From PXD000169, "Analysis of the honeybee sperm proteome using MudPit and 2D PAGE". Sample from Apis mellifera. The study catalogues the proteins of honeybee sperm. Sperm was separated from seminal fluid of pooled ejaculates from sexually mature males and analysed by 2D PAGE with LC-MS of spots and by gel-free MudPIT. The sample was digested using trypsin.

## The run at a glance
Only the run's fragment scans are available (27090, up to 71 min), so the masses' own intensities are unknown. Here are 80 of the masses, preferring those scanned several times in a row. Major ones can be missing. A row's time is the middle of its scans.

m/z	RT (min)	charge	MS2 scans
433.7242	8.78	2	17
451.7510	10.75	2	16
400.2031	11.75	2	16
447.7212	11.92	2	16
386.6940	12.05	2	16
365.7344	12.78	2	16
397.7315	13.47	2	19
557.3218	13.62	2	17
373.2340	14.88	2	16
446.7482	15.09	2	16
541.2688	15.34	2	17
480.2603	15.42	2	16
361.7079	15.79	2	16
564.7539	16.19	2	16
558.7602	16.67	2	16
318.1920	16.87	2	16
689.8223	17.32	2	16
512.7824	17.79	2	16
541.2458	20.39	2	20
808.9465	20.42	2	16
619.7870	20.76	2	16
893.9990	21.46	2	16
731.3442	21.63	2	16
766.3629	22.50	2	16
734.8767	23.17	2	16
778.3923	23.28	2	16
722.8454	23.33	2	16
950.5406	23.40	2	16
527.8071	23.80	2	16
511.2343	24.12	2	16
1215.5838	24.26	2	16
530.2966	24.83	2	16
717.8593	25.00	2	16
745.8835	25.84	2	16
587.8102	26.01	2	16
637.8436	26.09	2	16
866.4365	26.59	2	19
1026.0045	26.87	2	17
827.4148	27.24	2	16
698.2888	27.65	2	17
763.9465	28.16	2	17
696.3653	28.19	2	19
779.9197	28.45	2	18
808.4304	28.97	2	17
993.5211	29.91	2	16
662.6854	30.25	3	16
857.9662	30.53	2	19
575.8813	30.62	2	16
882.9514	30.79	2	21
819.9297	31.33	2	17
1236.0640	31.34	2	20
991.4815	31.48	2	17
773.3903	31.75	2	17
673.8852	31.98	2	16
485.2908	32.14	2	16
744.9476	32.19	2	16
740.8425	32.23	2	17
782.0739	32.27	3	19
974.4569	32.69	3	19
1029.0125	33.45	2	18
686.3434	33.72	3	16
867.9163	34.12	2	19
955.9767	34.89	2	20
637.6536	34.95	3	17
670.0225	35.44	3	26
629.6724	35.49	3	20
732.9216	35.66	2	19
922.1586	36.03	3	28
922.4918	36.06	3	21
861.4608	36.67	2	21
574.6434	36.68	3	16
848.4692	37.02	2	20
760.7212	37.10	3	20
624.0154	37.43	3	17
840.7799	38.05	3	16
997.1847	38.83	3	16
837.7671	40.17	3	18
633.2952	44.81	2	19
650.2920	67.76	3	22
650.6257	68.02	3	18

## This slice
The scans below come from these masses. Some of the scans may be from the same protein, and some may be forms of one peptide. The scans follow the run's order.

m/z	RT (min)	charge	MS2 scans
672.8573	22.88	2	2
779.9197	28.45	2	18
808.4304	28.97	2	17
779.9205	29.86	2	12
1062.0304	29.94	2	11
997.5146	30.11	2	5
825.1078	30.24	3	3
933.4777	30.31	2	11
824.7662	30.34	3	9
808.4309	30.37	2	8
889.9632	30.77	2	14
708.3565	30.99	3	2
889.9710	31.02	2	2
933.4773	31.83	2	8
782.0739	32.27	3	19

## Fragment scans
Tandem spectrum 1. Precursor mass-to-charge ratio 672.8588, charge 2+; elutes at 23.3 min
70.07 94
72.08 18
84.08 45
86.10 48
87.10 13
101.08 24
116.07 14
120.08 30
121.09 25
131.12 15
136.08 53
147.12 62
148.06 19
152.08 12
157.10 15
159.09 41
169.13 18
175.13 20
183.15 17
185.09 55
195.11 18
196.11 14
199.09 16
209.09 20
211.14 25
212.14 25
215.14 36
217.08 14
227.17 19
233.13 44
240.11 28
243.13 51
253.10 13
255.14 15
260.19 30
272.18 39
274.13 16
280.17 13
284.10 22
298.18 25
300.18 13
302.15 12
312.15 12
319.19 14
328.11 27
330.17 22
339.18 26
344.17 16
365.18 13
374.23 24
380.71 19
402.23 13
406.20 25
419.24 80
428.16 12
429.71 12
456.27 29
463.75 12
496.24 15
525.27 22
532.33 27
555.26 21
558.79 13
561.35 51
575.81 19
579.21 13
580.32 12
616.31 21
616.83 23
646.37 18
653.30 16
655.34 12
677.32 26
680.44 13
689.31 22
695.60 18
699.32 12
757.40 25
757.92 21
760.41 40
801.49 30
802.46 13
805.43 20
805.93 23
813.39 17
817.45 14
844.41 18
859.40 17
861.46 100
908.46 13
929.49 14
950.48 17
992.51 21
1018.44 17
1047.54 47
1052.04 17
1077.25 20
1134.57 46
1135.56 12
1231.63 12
Interpretation: LPSWTNNIFPR (high)
Source protein: Venom acid phosphatase Acph-1 (Q5BLY5)
Ions assigned:
| m/z | ion |
|---|---|
| 861.46 | y7 |
| 70.07 | P immonium |
| 419.24 | y3 |
| 86.10 | L/I immonium |
| 1047.54 | y8 |
| 1134.57 | y9 |
| 159.09 | W immonium |
| 760.41 | y6 |
| 272.18 | y2 |
| 120.08 | F immonium |
| 532.33 | y4 |
| 211.14 | b2 |
| 298.18 | b3 |
| 616.31 | y10(2+) |
| 380.71 | y6(2+) |
| 844.41 | y7-17 |
| 646.37 | y5 |
| 183.15 | a2 |
| 813.39 | b7 |
| 255.14 | y2-17 |
| 280.17 | b3-18 |
| 402.23 | y3-17 |
| 908.46 | b8-18 |
| 558.79 | y9-18(2+) |
| 699.32 | b6 |
| 1231.63 | y10 |

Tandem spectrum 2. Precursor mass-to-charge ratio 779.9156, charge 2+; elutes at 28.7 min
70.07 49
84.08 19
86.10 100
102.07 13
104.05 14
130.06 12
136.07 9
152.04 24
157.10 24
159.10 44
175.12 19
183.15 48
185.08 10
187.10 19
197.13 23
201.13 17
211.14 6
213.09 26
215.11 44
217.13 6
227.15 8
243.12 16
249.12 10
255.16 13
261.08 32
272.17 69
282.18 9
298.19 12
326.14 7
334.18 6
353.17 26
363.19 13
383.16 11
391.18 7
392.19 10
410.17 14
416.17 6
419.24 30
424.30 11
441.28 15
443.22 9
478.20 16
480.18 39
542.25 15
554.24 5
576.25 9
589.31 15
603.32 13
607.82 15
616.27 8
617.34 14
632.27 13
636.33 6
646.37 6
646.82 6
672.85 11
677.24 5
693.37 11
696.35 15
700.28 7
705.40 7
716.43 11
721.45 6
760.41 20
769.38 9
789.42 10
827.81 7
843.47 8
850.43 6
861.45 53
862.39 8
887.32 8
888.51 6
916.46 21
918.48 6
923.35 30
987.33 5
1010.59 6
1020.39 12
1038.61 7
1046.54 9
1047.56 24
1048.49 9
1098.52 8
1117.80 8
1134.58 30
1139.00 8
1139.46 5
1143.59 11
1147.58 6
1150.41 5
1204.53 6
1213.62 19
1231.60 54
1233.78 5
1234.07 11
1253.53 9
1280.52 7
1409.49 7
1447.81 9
Against scan 1, the neutral mass is about 214.11 Da heavier. Recurring here: that scan's y2, y3, y5, y6, y7, y8 and y9.
Interpretation: LTLPSWTNNIFPR (fairly high)
Source protein: Venom acid phosphatase Acph-1 (Q5BLY5)
Ions assigned:
| m/z | ion |
|---|---|
| 86.10 | L/I immonium |
| 272.17 | y2 |
| 1231.60 | y10 |
| 861.45 | y7 |
| 70.07 | P immonium |
| 419.24 | y3 |
| 1134.58 | y9 |
| 1047.56 | y8 |
| 197.13 | b2-18 |
| 760.41 | y6 |
| 175.12 | y1 |
| 1213.62 | y10-18 |
| 607.82 | y10-17(2+) |
| 672.85 | y11(2+) |
| 443.22 | internal-TNNI |
| 843.47 | y7-18 |
| 646.37 | y5 |

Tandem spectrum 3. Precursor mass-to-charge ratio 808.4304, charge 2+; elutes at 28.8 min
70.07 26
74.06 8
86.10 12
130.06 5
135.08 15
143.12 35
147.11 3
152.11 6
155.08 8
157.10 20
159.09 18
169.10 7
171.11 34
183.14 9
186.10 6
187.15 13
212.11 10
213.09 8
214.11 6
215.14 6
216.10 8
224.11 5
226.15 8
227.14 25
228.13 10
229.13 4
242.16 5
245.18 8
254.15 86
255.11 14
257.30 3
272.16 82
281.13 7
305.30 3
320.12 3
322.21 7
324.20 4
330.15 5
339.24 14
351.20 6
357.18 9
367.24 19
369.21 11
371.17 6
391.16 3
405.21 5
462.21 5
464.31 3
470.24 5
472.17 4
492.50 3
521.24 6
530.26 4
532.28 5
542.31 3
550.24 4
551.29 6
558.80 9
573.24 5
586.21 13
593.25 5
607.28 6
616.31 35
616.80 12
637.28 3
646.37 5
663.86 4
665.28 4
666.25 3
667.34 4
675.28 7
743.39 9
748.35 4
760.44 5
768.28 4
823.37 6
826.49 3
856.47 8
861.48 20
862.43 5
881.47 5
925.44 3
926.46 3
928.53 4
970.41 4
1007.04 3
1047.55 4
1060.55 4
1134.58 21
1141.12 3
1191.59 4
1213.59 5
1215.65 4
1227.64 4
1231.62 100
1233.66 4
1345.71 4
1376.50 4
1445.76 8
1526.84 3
Against scan 2, this peptide measures about 57.03 Da heavier. Recurring here: that scan's y5, y8, y9 and y10.
Interpretation: GLTLPSWTNNIFPR (medium); or GLTLPSWTNNIPFR (very low)
The order of two neighbouring residues is in doubt.
Source protein: Venom acid phosphatase Acph-1 (Q5BLY5), if the peptide is right
Ions assigned under the best match:
| m/z | ion |
|---|---|
| 1231.62 | y10 |
| 254.15 | b3-18 |
| 272.16 | b3 |
| 616.31 | y10(2+) |
| 143.12 | a2 |
| 171.11 | b2 |
| 70.07 | P immonium |
| 1134.58 | y9 |
| 861.48 | y7 |
| 367.24 | b4-18 |
| 159.09 | W immonium |
| 187.15 | internal-LT-28 |
| 616.80 | y10(2+) 13C |
| 86.10 | L/I immonium |
| 228.13 | internal-NI |
| 558.80 | y9-18(2+) |
| 743.39 | y6-17 |
| 74.06 | T immonium |
| 216.10 | internal-TN |
| 856.47 | b8 |
| 1445.76 | y12 |
| 215.14 | internal-LT |
| 1213.59 | y10-18 |
| 646.37 | y5 |
| 760.44 | y6 |
| 1047.55 | y8 |
| 663.86 | y11-18(2+) |
| 464.31 | b5-18 |

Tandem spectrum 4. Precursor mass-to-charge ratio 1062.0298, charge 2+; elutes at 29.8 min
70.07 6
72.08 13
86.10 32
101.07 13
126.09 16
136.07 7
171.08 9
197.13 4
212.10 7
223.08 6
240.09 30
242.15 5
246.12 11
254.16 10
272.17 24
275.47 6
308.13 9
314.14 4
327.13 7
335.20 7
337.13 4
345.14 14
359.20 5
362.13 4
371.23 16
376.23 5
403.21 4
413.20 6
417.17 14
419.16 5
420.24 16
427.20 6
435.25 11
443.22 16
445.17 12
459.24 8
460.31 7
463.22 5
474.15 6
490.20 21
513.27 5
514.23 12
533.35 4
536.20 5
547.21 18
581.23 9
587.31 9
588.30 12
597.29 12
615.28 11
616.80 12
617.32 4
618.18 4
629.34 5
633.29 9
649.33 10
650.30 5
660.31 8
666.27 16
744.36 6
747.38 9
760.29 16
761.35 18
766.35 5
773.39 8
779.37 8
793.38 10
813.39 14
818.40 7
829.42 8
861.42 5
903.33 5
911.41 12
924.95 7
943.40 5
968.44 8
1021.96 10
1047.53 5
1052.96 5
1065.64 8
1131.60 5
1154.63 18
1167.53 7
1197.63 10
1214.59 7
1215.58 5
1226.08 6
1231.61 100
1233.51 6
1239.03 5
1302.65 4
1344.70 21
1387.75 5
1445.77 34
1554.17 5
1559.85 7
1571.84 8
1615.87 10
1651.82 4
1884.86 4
Compared with scan 1, this peptide measures about 778.34 Da heavier. Shared peaks include scan 1's y2, y8 and y10.
Interpretation: EQSYGLTLPSWTNNIFPR (fairly high)
Source protein: Venom acid phosphatase Acph-1 (Q5BLY5)
Ions assigned:
| m/z | ion |
|---|---|
| 1231.61 | y10 |
| 1445.77 | y12 |
| 86.10 | L/I immonium |
| 240.09 | b2-18 |
| 272.17 | y2 |
| 490.20 | b4-18 |
| 1344.70 | y11 |
| 547.21 | b5-18 |
| 761.35 | b7-18 |
| 443.22 | internal-TNNI |
| 345.14 | b3 |
| 254.16 | y2-18 |
| 1615.87 | y14 |
| 308.13 | internal-SYG |
| 660.31 | b6-18 |
| 779.37 | b7 |
| 136.07 | Y immonium |
| 924.95 | y16-17(2+) |
| 327.13 | b3-18 |
| 1214.59 | y10-17 |
| 70.07 | P immonium |
| 1047.53 | y8 |
| 1215.58 | y10-17 13C |
| 629.34 | y5-17 |

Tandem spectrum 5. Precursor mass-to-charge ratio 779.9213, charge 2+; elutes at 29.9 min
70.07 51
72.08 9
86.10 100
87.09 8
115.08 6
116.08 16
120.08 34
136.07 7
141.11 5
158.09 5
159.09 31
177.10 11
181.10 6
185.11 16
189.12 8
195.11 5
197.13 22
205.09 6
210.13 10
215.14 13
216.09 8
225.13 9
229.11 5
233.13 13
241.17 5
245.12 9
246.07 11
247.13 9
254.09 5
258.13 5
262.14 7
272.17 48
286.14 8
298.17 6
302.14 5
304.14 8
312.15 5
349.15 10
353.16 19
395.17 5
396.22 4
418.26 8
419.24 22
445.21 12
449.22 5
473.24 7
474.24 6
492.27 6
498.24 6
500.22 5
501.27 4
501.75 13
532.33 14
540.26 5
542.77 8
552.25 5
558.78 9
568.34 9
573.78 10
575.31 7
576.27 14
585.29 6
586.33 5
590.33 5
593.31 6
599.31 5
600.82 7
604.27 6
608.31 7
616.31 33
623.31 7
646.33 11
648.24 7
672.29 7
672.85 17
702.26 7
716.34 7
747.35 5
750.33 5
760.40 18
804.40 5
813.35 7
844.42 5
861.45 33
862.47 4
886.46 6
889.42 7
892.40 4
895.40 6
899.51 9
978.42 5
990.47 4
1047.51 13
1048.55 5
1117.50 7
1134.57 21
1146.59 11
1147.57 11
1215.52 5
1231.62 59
The same precursor as scan 2. Recurring here: that scan's y2, y3, y6, y7, y9, y10 and y11(2+).
Interpretation: LTLPSWTNNIFPR (high)
Source protein: Venom acid phosphatase Acph-1 (Q5BLY5)
Ions assigned:
| m/z | ion |
|---|---|
| 1231.62 | y10 |
| 70.07 | P immonium |
| 272.17 | y2 |
| 120.08 | F immonium |
| 616.31 | y10(2+) |
| 861.45 | y7 |
| 159.09 | W immonium |
| 197.13 | b2-18 |
| 419.24 | y3 |
| 1134.57 | y9 |
| 760.40 | y6 |
| 672.85 | y11(2+) |
| 532.33 | y4 |
| 215.14 | b2 |
| 1047.51 | y8 |
| 558.78 | y9-18(2+) |
| 298.17 | internal-LPS |
| 158.09 | y1-17 |
| 844.42 | y7-17 |
| 862.47 | y7 13C |

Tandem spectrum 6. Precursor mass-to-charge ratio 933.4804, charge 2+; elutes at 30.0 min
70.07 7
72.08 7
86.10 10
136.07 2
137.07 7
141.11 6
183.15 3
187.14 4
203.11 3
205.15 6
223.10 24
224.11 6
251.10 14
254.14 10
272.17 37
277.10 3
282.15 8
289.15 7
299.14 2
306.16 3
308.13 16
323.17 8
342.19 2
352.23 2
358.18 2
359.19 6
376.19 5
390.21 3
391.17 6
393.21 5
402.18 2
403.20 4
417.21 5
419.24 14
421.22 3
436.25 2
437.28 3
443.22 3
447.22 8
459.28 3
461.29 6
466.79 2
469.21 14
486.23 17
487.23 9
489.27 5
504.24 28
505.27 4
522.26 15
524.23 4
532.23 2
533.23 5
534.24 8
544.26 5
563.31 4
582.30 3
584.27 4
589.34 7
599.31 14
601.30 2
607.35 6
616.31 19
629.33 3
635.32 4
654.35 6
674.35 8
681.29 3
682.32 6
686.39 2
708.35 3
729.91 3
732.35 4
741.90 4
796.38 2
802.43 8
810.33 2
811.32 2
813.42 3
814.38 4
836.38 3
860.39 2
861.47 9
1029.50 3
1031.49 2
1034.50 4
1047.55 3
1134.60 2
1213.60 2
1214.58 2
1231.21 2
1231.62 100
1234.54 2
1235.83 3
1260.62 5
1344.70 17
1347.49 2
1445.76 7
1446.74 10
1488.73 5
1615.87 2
Against scan 4, this peptide measures about 257.10 Da lighter. The peaks in common include that scan's y2, y10, y11, y12 and y14. Shifted by that mass: scan 4's b7 to 522.26 (b5 here).
Interpretation: SYGLTLPSWTNNIFPR (high)
Source protein: Venom acid phosphatase Acph-1 (Q5BLY5)
Ions assigned:
| m/z | ion |
|---|---|
| 1231.62 | y10 |
| 272.17 | y2 |
| 504.24 | b5-18 |
| 223.10 | a2 |
| 616.31 | y10(2+) |
| 1344.70 | y11 |
| 308.13 | b3 |
| 522.26 | b5 |
| 251.10 | b2 |
| 419.24 | y3 |
| 86.10 | L/I immonium |
| 861.47 | y7 |
| 1445.76 | y12 |
| 70.07 | P immonium |
| 607.35 | a6 |
| 635.32 | b6 |
| 403.20 | b4-18 |
| 421.22 | b4 |
| 1047.55 | y8 |
| 443.22 | internal-TNNI |
| 1029.50 | y8-18 |
| 629.33 | y5-17 |
| 402.18 | internal-WTN |
| 1134.60 | y9 |
| 1615.87 | y14 |
| 1213.60 | y10-18 |
| 136.07 | Y immonium |
| 1214.58 | y10-17 |

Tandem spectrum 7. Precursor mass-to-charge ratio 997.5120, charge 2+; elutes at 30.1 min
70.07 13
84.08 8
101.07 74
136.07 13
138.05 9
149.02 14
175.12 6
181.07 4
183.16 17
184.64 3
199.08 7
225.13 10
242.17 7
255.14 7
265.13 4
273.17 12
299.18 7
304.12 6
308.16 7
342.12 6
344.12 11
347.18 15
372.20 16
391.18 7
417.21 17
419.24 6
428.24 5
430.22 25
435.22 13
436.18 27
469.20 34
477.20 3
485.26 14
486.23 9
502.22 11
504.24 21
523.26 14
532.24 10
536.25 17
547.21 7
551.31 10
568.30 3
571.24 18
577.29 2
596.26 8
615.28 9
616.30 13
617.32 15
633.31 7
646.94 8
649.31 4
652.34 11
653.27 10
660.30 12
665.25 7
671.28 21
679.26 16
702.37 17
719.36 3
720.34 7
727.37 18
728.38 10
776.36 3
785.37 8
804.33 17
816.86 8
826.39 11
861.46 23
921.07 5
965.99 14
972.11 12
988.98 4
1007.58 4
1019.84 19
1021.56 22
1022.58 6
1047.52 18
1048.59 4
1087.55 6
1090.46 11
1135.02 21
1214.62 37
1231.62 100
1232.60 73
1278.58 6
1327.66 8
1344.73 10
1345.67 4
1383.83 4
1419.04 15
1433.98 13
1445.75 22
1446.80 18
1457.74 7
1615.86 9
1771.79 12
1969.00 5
Compared with scan 6, the neutral mass is about 128.06 Da heavier. The peaks in common include scan 6's y3, y7, y10, y10(2+), y11, y12 and y14. Moved by the same mass: that scan's b3 to 436.18 (b4 here).
Interpretation: QSYGLTLPSWTNNIFPR (high)
Source protein: Venom acid phosphatase Acph-1 (Q5BLY5)
Ions assigned:
| m/z | ion |
|---|---|
| 1231.62 | y10 |
| 101.07 | a1 |
| 1214.62 | y10-17 |
| 436.18 | b4 |
| 861.46 | y7 |
| 1445.75 | y12 |
| 1047.52 | y8 |
| 136.07 | Y immonium |
| 435.22 | internal-YGLT |
| 616.30 | y10(2+) |
| 532.24 | b5-17 |
| 1344.73 | y11 |
| 1615.86 | y14 |
| 1327.66 | y11-17 |
| 199.08 | b2-17 |
| 255.14 | y2-17 |
| 633.31 | b6-17 |
| 419.24 | y3 |
| 175.12 | y1 |
| 988.98 | precursor-17(2+) |

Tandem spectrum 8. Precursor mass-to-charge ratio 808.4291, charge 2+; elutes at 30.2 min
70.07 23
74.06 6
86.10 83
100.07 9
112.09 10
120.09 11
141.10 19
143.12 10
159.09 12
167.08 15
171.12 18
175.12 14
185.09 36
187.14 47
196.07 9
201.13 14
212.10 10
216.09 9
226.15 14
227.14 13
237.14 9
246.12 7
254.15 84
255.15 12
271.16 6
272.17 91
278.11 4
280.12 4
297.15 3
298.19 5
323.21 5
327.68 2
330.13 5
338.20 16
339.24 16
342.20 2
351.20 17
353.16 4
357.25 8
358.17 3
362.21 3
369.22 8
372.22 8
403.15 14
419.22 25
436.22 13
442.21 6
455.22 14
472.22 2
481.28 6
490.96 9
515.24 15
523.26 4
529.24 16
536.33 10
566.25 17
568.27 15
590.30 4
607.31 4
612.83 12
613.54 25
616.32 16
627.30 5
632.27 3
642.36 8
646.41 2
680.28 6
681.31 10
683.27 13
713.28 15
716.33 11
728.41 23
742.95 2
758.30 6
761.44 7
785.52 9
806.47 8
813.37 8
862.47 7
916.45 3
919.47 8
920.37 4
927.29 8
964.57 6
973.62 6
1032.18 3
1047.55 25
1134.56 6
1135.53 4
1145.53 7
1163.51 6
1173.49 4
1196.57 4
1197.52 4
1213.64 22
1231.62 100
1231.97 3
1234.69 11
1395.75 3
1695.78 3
Against scan 5, this peptide measures about 57.02 Da heavier. The peaks in common include scan 5's y9, y10 and y10(2+).
Interpretation: GLTLPSWTNNIFPR (medium)
Source protein: Venom acid phosphatase Acph-1 (Q5BLY5), if the peptide is right
Ions assigned:
| m/z | ion |
|---|---|
| 1231.62 | y10 |
| 272.17 | b3 |
| 254.15 | b3-18 |
| 86.10 | L/I immonium |
| 1047.55 | y8 |
| 70.07 | P immonium |
| 1213.64 | y10-18 |
| 171.12 | b2 |
| 616.32 | y10(2+) |
| 175.12 | y1 |
| 159.09 | W immonium |
| 255.15 | y2-17 |
| 112.09 | R-17 immonium |
| 143.12 | a2 |
| 74.06 | T immonium |
| 1134.56 | y9 |
| 607.31 | y10-18(2+) |
| 472.22 | internal-PSWT |

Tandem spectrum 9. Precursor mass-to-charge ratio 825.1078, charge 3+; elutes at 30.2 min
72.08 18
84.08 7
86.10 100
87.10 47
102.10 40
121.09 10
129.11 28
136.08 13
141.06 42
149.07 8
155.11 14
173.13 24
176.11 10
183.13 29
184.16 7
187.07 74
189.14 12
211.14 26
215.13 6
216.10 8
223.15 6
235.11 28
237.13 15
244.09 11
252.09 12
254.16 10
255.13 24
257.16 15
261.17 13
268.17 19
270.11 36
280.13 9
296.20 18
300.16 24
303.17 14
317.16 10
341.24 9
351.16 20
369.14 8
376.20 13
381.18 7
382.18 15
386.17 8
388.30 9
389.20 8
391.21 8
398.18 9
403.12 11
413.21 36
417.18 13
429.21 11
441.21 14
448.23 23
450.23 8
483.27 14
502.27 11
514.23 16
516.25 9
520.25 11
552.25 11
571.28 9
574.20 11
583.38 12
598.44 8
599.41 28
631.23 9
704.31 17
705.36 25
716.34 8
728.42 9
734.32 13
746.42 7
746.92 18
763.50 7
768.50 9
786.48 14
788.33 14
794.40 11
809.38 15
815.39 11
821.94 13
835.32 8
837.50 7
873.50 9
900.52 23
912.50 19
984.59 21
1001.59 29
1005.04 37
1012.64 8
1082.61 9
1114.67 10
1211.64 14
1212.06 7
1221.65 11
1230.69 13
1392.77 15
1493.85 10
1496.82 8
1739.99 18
Interpretation: GELFDATVFTYNITNSTPLLKK as its M+1 isotope (low); or GELFDATVFTYN(+0.98)ITNSTPLLKK (very low)
Source protein: Venom acid phosphatase Acph-1 (Q5BLY5), if the peptide is right
Ions assigned under the best match:
| m/z | ion |
|---|---|
| 86.10 | L/I immonium |
| 187.07 | b2 |
| 1005.04 | y18-17(2+) |
| 1001.59 | y9 |
| 300.16 | b3 |
| 900.52 | y8 |
| 984.59 | y9-17 |
| 72.08 | V immonium |
| 746.92 | y13(2+) |
| 136.08 | Y immonium |
| 734.32 | b7 |
| 429.21 | b4-18 |
| 815.39 | b8-18 |
| 1114.67 | y10 |
| 388.30 | y3 |
| 768.50 | y7-18 |
| 341.24 | y6-18(2+) |
| 598.44 | y5 |
| 716.34 | b7-18 |
| 84.08 | K-17 immonium |

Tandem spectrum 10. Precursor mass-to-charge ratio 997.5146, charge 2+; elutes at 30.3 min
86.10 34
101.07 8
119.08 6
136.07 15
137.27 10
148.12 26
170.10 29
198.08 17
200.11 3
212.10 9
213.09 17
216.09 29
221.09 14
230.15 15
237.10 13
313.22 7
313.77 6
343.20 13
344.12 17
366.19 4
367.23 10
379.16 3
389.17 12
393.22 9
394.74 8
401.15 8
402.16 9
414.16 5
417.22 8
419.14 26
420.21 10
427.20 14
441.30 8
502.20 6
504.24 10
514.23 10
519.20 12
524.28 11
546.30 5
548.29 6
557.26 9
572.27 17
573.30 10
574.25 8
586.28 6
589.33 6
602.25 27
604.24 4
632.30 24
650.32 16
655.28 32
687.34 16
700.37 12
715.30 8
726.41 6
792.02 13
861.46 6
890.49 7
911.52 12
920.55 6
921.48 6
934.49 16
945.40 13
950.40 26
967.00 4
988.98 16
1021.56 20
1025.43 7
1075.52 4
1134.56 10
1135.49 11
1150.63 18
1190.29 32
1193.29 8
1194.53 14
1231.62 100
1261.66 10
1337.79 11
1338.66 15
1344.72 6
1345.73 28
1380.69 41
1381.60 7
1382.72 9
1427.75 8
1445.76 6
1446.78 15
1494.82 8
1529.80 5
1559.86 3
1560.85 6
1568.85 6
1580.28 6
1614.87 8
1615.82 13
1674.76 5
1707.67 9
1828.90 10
The same precursor as scan 7 and at about the same time. The peaks in common include that scan's y7, y10, y11, y12 and y14.
Interpretation: QSYGLTLPSWTNNIFPR (high)
Source protein: Venom acid phosphatase Acph-1 (Q5BLY5)
Ions assigned:
| m/z | ion |
|---|---|
| 1231.62 | y10 |
| 216.09 | b2 |
| 632.30 | b6-18 |
| 650.32 | b6 |
| 988.98 | precursor-17(2+) |
| 136.07 | Y immonium |
| 1615.82 | y14 |
| 524.28 | y8(2+) |
| 1134.56 | y9 |
| 101.07 | a1 |
| 1427.75 | y12-18 |
| 861.46 | y7 |
| 1445.76 | y12 |
| 1344.72 | y11 |
| 379.16 | b3 |

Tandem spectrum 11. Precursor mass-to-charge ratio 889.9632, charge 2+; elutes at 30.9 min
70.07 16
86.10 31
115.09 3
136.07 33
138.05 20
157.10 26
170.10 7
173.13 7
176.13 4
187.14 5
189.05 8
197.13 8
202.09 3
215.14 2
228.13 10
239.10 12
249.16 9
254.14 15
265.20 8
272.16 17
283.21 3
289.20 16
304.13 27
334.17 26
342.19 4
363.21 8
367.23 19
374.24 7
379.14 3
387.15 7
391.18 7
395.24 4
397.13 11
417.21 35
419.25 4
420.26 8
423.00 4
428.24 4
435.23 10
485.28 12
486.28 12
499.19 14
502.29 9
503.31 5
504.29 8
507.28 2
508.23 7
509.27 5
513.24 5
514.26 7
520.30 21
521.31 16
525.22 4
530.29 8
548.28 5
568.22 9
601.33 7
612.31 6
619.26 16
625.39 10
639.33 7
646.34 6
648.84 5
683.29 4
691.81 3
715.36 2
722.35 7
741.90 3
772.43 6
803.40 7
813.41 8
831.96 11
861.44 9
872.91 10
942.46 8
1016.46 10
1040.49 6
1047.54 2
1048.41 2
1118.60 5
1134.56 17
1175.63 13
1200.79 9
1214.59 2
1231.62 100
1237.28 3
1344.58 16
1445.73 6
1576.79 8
Against scan 6, the neutral mass is about 87.03 Da lighter. Shared peaks include scan 6's y3, y8, y10 and y12. Moved by the same mass: that scan's b5 to 435.23 (b4 here), b6 to 548.28 (b5 here).
Interpretation: YGLTLPSWTNNIFPR (high)
Source protein: Venom acid phosphatase Acph-1 (Q5BLY5)
Ions assigned:
| m/z | ion |
|---|---|
| 1231.62 | y10 |
| 417.21 | b4-18 |
| 136.07 | Y immonium |
| 86.10 | L/I immonium |
| 334.17 | b3 |
| 520.30 | a5 |
| 1134.56 | y9 |
| 272.16 | y2 |
| 70.07 | P immonium |
| 435.23 | b4 |
| 861.44 | y7 |
| 530.29 | b5-18 |
| 1445.73 | y12 |
| 646.34 | y5 |
| 548.28 | b5 |
| 419.25 | y3 |
| 1047.54 | y8 |
| 1214.59 | y10-17 |

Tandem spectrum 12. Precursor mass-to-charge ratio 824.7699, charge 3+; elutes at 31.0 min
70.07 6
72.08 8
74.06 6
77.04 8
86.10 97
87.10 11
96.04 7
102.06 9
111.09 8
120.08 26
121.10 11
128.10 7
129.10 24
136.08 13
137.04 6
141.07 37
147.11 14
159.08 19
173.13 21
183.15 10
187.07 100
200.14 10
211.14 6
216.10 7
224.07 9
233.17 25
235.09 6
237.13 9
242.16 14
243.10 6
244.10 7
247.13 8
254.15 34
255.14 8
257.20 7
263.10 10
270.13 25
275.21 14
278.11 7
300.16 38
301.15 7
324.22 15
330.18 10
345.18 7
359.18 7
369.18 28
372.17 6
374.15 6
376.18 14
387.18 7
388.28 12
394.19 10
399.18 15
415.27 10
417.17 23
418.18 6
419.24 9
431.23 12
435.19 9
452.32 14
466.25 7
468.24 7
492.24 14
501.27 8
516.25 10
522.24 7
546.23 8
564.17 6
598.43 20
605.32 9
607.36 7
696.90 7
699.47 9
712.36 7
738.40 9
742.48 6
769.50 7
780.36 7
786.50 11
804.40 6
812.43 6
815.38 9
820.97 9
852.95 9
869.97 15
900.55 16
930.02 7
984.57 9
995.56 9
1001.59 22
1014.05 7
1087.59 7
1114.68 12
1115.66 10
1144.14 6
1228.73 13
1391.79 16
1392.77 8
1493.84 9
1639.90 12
Interpretation: GELFDATVFTYNITNSTPLLKK (high)
Source protein: Venom acid phosphatase Acph-1 (Q5BLY5)
Ions assigned:
| m/z | ion |
|---|---|
| 187.07 | b2 |
| 300.16 | b3 |
| 120.08 | F immonium |
| 129.10 | y1-18 |
| 1001.59 | y9 |
| 598.43 | y5 |
| 159.08 | a2 |
| 1391.79 | y12 |
| 900.55 | y8 |
| 324.22 | internal-PLL |
| 869.97 | y15(2+) |
| 275.21 | y2 |
| 452.32 | internal-PLLK |
| 147.11 | y1 |
| 376.18 | internal-LFD |
| 492.24 | internal-TYNI |
| 136.08 | Y immonium |
| 1228.73 | y11 |
| 1639.90 | y14 |
| 1114.68 | y10 |
| 388.28 | y3 |
| 786.50 | y7 |
| 815.38 | b8-18 |
| 102.06 | E immonium |
| 435.19 | internal-FDAT |
| 699.47 | y6 |
| 738.40 | y13-17(2+) |
| 984.57 | y9-17 |
| 1392.77 | y12 13C |
| 257.20 | y2-18 |
| 769.50 | y7-17 |
| 74.06 | y1(2+) |

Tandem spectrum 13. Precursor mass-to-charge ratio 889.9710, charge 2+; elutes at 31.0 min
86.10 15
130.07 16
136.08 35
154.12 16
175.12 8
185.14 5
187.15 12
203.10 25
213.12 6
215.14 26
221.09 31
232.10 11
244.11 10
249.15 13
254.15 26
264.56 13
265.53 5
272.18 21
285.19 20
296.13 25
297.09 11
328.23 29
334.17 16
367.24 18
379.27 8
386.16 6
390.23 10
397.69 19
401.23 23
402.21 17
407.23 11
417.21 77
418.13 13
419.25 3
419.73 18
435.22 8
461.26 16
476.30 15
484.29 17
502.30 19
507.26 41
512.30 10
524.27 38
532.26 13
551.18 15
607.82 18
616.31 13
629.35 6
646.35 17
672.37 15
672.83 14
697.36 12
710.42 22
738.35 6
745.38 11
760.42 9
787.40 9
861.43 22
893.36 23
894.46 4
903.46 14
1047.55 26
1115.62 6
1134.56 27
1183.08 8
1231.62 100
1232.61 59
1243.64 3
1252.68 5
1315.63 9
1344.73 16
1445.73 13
The same precursor as scan 11 and at about the same time. The peaks in common include that scan's b4, y3, y5, y7, y8, y9, y10 and y12.
Interpretation: YGLTLPSWTNNIFPR (fairly high)
Source protein: Venom acid phosphatase Acph-1 (Q5BLY5)
Ions assigned:
| m/z | ion |
|---|---|
| 1231.62 | y10 |
| 417.21 | b4-18 |
| 1232.61 | y10 13C |
| 524.27 | y8(2+) |
| 136.08 | a1 |
| 221.09 | b2 |
| 328.23 | internal-LTL |
| 1134.56 | y9 |
| 1047.55 | y8 |
| 401.23 | y3-18 |
| 861.43 | y7 |
| 272.18 | y2 |
| 607.82 | y10-17(2+) |
| 402.21 | y3-17 |
| 646.35 | y5 |
| 334.17 | b3 |
| 1344.73 | y11 |
| 86.10 | L/I immonium |
| 672.83 | y11(2+) |
| 616.31 | y10(2+) |
| 1445.73 | y12 |
| 407.23 | a4 |
| 760.42 | y6 |
| 175.12 | y1 |
| 435.22 | b4 |
| 629.35 | y5-17 |
| 419.25 | y3 |

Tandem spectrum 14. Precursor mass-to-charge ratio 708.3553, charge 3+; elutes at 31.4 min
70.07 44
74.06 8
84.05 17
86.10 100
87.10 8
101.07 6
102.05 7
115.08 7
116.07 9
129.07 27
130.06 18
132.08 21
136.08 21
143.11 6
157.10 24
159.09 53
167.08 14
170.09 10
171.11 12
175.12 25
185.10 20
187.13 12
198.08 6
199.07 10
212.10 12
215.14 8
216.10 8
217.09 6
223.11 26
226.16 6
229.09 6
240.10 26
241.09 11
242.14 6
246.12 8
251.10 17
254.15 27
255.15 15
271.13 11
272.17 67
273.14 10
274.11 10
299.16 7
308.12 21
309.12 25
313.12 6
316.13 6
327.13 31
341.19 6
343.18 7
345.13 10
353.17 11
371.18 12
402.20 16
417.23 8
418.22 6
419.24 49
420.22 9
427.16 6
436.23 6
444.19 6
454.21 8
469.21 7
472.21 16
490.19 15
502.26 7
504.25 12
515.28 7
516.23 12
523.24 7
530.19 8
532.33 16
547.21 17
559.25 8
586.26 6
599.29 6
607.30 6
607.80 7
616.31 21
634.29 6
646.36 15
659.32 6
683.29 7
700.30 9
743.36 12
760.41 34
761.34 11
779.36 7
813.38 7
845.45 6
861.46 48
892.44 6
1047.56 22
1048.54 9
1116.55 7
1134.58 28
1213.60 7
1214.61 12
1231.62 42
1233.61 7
Same neutral mass as scan 4, in a different charge state, but 2 min later. The peaks in common include that scan's b3, b7 and y10.
Interpretation: EQSYGLTLPSWTNNIFPR (high)
Source protein: Venom acid phosphatase Acph-1 (Q5BLY5)
Ions assigned:
| m/z | ion |
|---|---|
| 86.10 | L/I immonium |
| 272.17 | y2 |
| 159.09 | W immonium |
| 419.24 | y3 |
| 861.46 | y7 |
| 70.07 | P immonium |
| 1231.62 | y10 |
| 760.41 | y6 |
| 327.13 | b3-18 |
| 1134.58 | y9 |
| 240.10 | b2-18 |
| 223.11 | internal-SY-28 |
| 175.12 | y1 |
| 157.10 | internal-PS-28 |
| 1047.56 | y8 |
| 616.31 | y10(2+) |
| 136.08 | Y immonium |
| 308.12 | internal-SYG |
| 185.10 | internal-PS |
| 84.05 | E-18 immonium |
| 251.10 | internal-SY |
| 547.21 | b5-18 |
| 402.20 | y3-17 |
| 532.33 | y4 |
| 255.15 | y2-17 |
| 490.19 | b4-18 |
| 646.36 | y5 |
| 167.08 | internal-PS-18 |
| 171.11 | internal-GL |
| 1214.61 | y10-17 |
| 761.34 | b7-18 |
| 345.13 | b3 |
| 700.30 | internal-PSWTNN |
| 216.10 | internal-QS |
| 215.14 | internal-LT |
| 779.36 | b7 |
| 1213.60 | y10-18 |
| 607.80 | y10-17(2+) |
| 515.28 | y8-18(2+) |
| 102.05 | a1 |
| 1116.55 | y9-18 |
| 101.07 | Q immonium |
| 586.26 | internal-PSWTN |
| 607.30 | y10-18(2+) |
| 229.09 | internal-NN |
| 892.44 | b8 |

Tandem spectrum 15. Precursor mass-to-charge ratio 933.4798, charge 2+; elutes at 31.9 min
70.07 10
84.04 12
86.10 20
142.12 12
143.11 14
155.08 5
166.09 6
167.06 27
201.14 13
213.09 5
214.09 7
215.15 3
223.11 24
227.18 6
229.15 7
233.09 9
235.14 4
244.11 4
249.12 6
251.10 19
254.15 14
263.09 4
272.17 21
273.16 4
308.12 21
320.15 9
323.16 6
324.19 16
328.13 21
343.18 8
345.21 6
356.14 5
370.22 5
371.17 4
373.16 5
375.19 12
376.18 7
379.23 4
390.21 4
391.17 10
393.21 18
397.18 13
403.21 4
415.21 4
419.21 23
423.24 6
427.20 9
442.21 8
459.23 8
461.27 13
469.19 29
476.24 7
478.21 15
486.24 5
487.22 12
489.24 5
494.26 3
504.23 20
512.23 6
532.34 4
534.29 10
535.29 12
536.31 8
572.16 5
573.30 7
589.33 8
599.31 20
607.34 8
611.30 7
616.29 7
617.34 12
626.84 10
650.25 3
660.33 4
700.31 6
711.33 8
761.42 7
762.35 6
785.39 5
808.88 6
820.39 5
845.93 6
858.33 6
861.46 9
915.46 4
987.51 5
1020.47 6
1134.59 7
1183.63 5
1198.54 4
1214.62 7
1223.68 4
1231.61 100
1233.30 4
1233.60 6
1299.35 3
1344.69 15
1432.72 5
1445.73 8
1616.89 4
Same precursor as scan 6, but 2 min later. The peaks in common include scan 6's b2, b3, y2, y7, y9, y10 and y11.
Interpretation: SYGLTLPSWTNNIFPR (high)
Source protein: Venom acid phosphatase Acph-1 (Q5BLY5)
Ions assigned:
| m/z | ion |
|---|---|
| 1231.61 | y10 |
| 223.11 | a2 |
| 308.12 | b3 |
| 272.17 | y2 |
| 86.10 | L/I immonium |
| 504.23 | b5-18 |
| 251.10 | b2 |
| 1344.69 | y11 |
| 617.34 | b6-18 |
| 70.07 | P immonium |
| 233.09 | b2-18 |
| 861.46 | y7 |
| 1445.73 | y12 |
| 616.29 | y10(2+) |
| 1214.62 | y10-17 |
| 1134.59 | y9 |
| 987.51 | b9-18 |
| 489.24 | internal-NNIF |
| 403.21 | b4-18 |
| 371.17 | internal-PSW |
| 532.34 | y4 |

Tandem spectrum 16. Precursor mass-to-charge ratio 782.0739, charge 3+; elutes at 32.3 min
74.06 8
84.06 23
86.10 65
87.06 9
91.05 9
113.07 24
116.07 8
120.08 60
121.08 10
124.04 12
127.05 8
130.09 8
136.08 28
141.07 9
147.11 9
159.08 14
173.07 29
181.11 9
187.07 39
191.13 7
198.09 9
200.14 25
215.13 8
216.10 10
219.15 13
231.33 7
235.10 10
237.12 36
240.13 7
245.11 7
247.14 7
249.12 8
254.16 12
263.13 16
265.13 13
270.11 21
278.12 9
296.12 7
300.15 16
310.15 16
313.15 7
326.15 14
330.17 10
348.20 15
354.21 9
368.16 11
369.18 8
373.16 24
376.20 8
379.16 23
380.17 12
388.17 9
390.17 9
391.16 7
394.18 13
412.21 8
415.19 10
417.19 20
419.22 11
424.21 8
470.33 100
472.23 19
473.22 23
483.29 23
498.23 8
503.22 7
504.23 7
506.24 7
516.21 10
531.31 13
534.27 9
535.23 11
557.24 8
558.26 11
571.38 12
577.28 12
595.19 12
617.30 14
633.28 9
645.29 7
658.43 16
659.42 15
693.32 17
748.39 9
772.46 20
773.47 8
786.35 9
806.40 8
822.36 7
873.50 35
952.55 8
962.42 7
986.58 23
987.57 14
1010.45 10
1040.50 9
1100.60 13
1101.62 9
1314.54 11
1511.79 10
Against scan 12, this peptide measures about 128.09 Da lighter. Recurring here: scan 12's b2, b3 and y1(2+). Shifted by that mass: that scan's y5 to 470.33 (y4 here), y6 to 571.38 (y5 here), y7 to 658.43 (y6 here), y8 to 772.46 (y7 here), y9 to 873.50 (y8 here).
Interpretation: GELFDATVFTYNITNSTPLLK (high)
Source protein: Venom acid phosphatase Acph-1 (Q5BLY5)
Ions assigned:
| m/z | ion |
|---|---|
| 470.33 | y4 |
| 86.10 | L/I immonium |
| 120.08 | F immonium |
| 187.07 | b2 |
| 873.50 | y8 |
| 379.16 | internal-TYN |
| 986.58 | y9 |
| 772.46 | y7 |
| 300.15 | b3 |
| 658.43 | y6 |
| 159.08 | a2 |
| 987.57 | y9 13C |
| 1100.60 | y10 |
| 571.38 | y5 |
| 419.22 | internal-ATVF |
| 1511.79 | y13 |
| 87.06 | N immonium |
| 633.28 | b6 |
| 1101.62 | y10 13C |
| 130.09 | y1-17 |
| 74.06 | y1(2+) |
| 773.47 | y7 13C |

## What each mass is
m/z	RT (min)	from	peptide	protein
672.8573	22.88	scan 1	LPSWTNNIFPR	Venom acid phosphatase Acph-1 (Q5BLY5)
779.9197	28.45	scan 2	LTLPSWTNNIFPR	Venom acid phosphatase Acph-1 (Q5BLY5)
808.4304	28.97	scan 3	GLTLPSWTNNIFPR (uncertain)	Venom acid phosphatase Acph-1 (Q5BLY5), if the peptide is right
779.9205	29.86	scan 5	LTLPSWTNNIFPR	Venom acid phosphatase Acph-1 (Q5BLY5)
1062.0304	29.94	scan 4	EQSYGLTLPSWTNNIFPR	Venom acid phosphatase Acph-1 (Q5BLY5)
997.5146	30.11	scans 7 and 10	QSYGLTLPSWTNNIFPR	Venom acid phosphatase Acph-1 (Q5BLY5)
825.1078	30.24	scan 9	GELFDATVFTYNITNSTPLLKK as its M+1 isotope (uncertain)	Venom acid phosphatase Acph-1 (Q5BLY5), if the peptide is right
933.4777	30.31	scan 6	SYGLTLPSWTNNIFPR	Venom acid phosphatase Acph-1 (Q5BLY5)
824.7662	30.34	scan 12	GELFDATVFTYNITNSTPLLKK	Venom acid phosphatase Acph-1 (Q5BLY5)
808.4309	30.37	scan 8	GLTLPSWTNNIFPR (uncertain)	Venom acid phosphatase Acph-1 (Q5BLY5), if the peptide is right
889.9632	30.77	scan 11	YGLTLPSWTNNIFPR	Venom acid phosphatase Acph-1 (Q5BLY5)
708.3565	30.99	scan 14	EQSYGLTLPSWTNNIFPR	Venom acid phosphatase Acph-1 (Q5BLY5)
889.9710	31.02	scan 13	YGLTLPSWTNNIFPR	Venom acid phosphatase Acph-1 (Q5BLY5)
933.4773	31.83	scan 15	SYGLTLPSWTNNIFPR	Venom acid phosphatase Acph-1 (Q5BLY5)
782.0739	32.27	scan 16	GELFDATVFTYNITNSTPLLK	Venom acid phosphatase Acph-1 (Q5BLY5)

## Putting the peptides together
- Scans 1, 2, 4, 5, 6, 7, 10, 11, 12, 13, 14, 15 and 16: 8 peptides of Venom acid phosphatase Acph-1 (Q5BLY5). These scans cover residues 199-238 of its 388 residues. Scans 3, 8 and 9 may belong here too.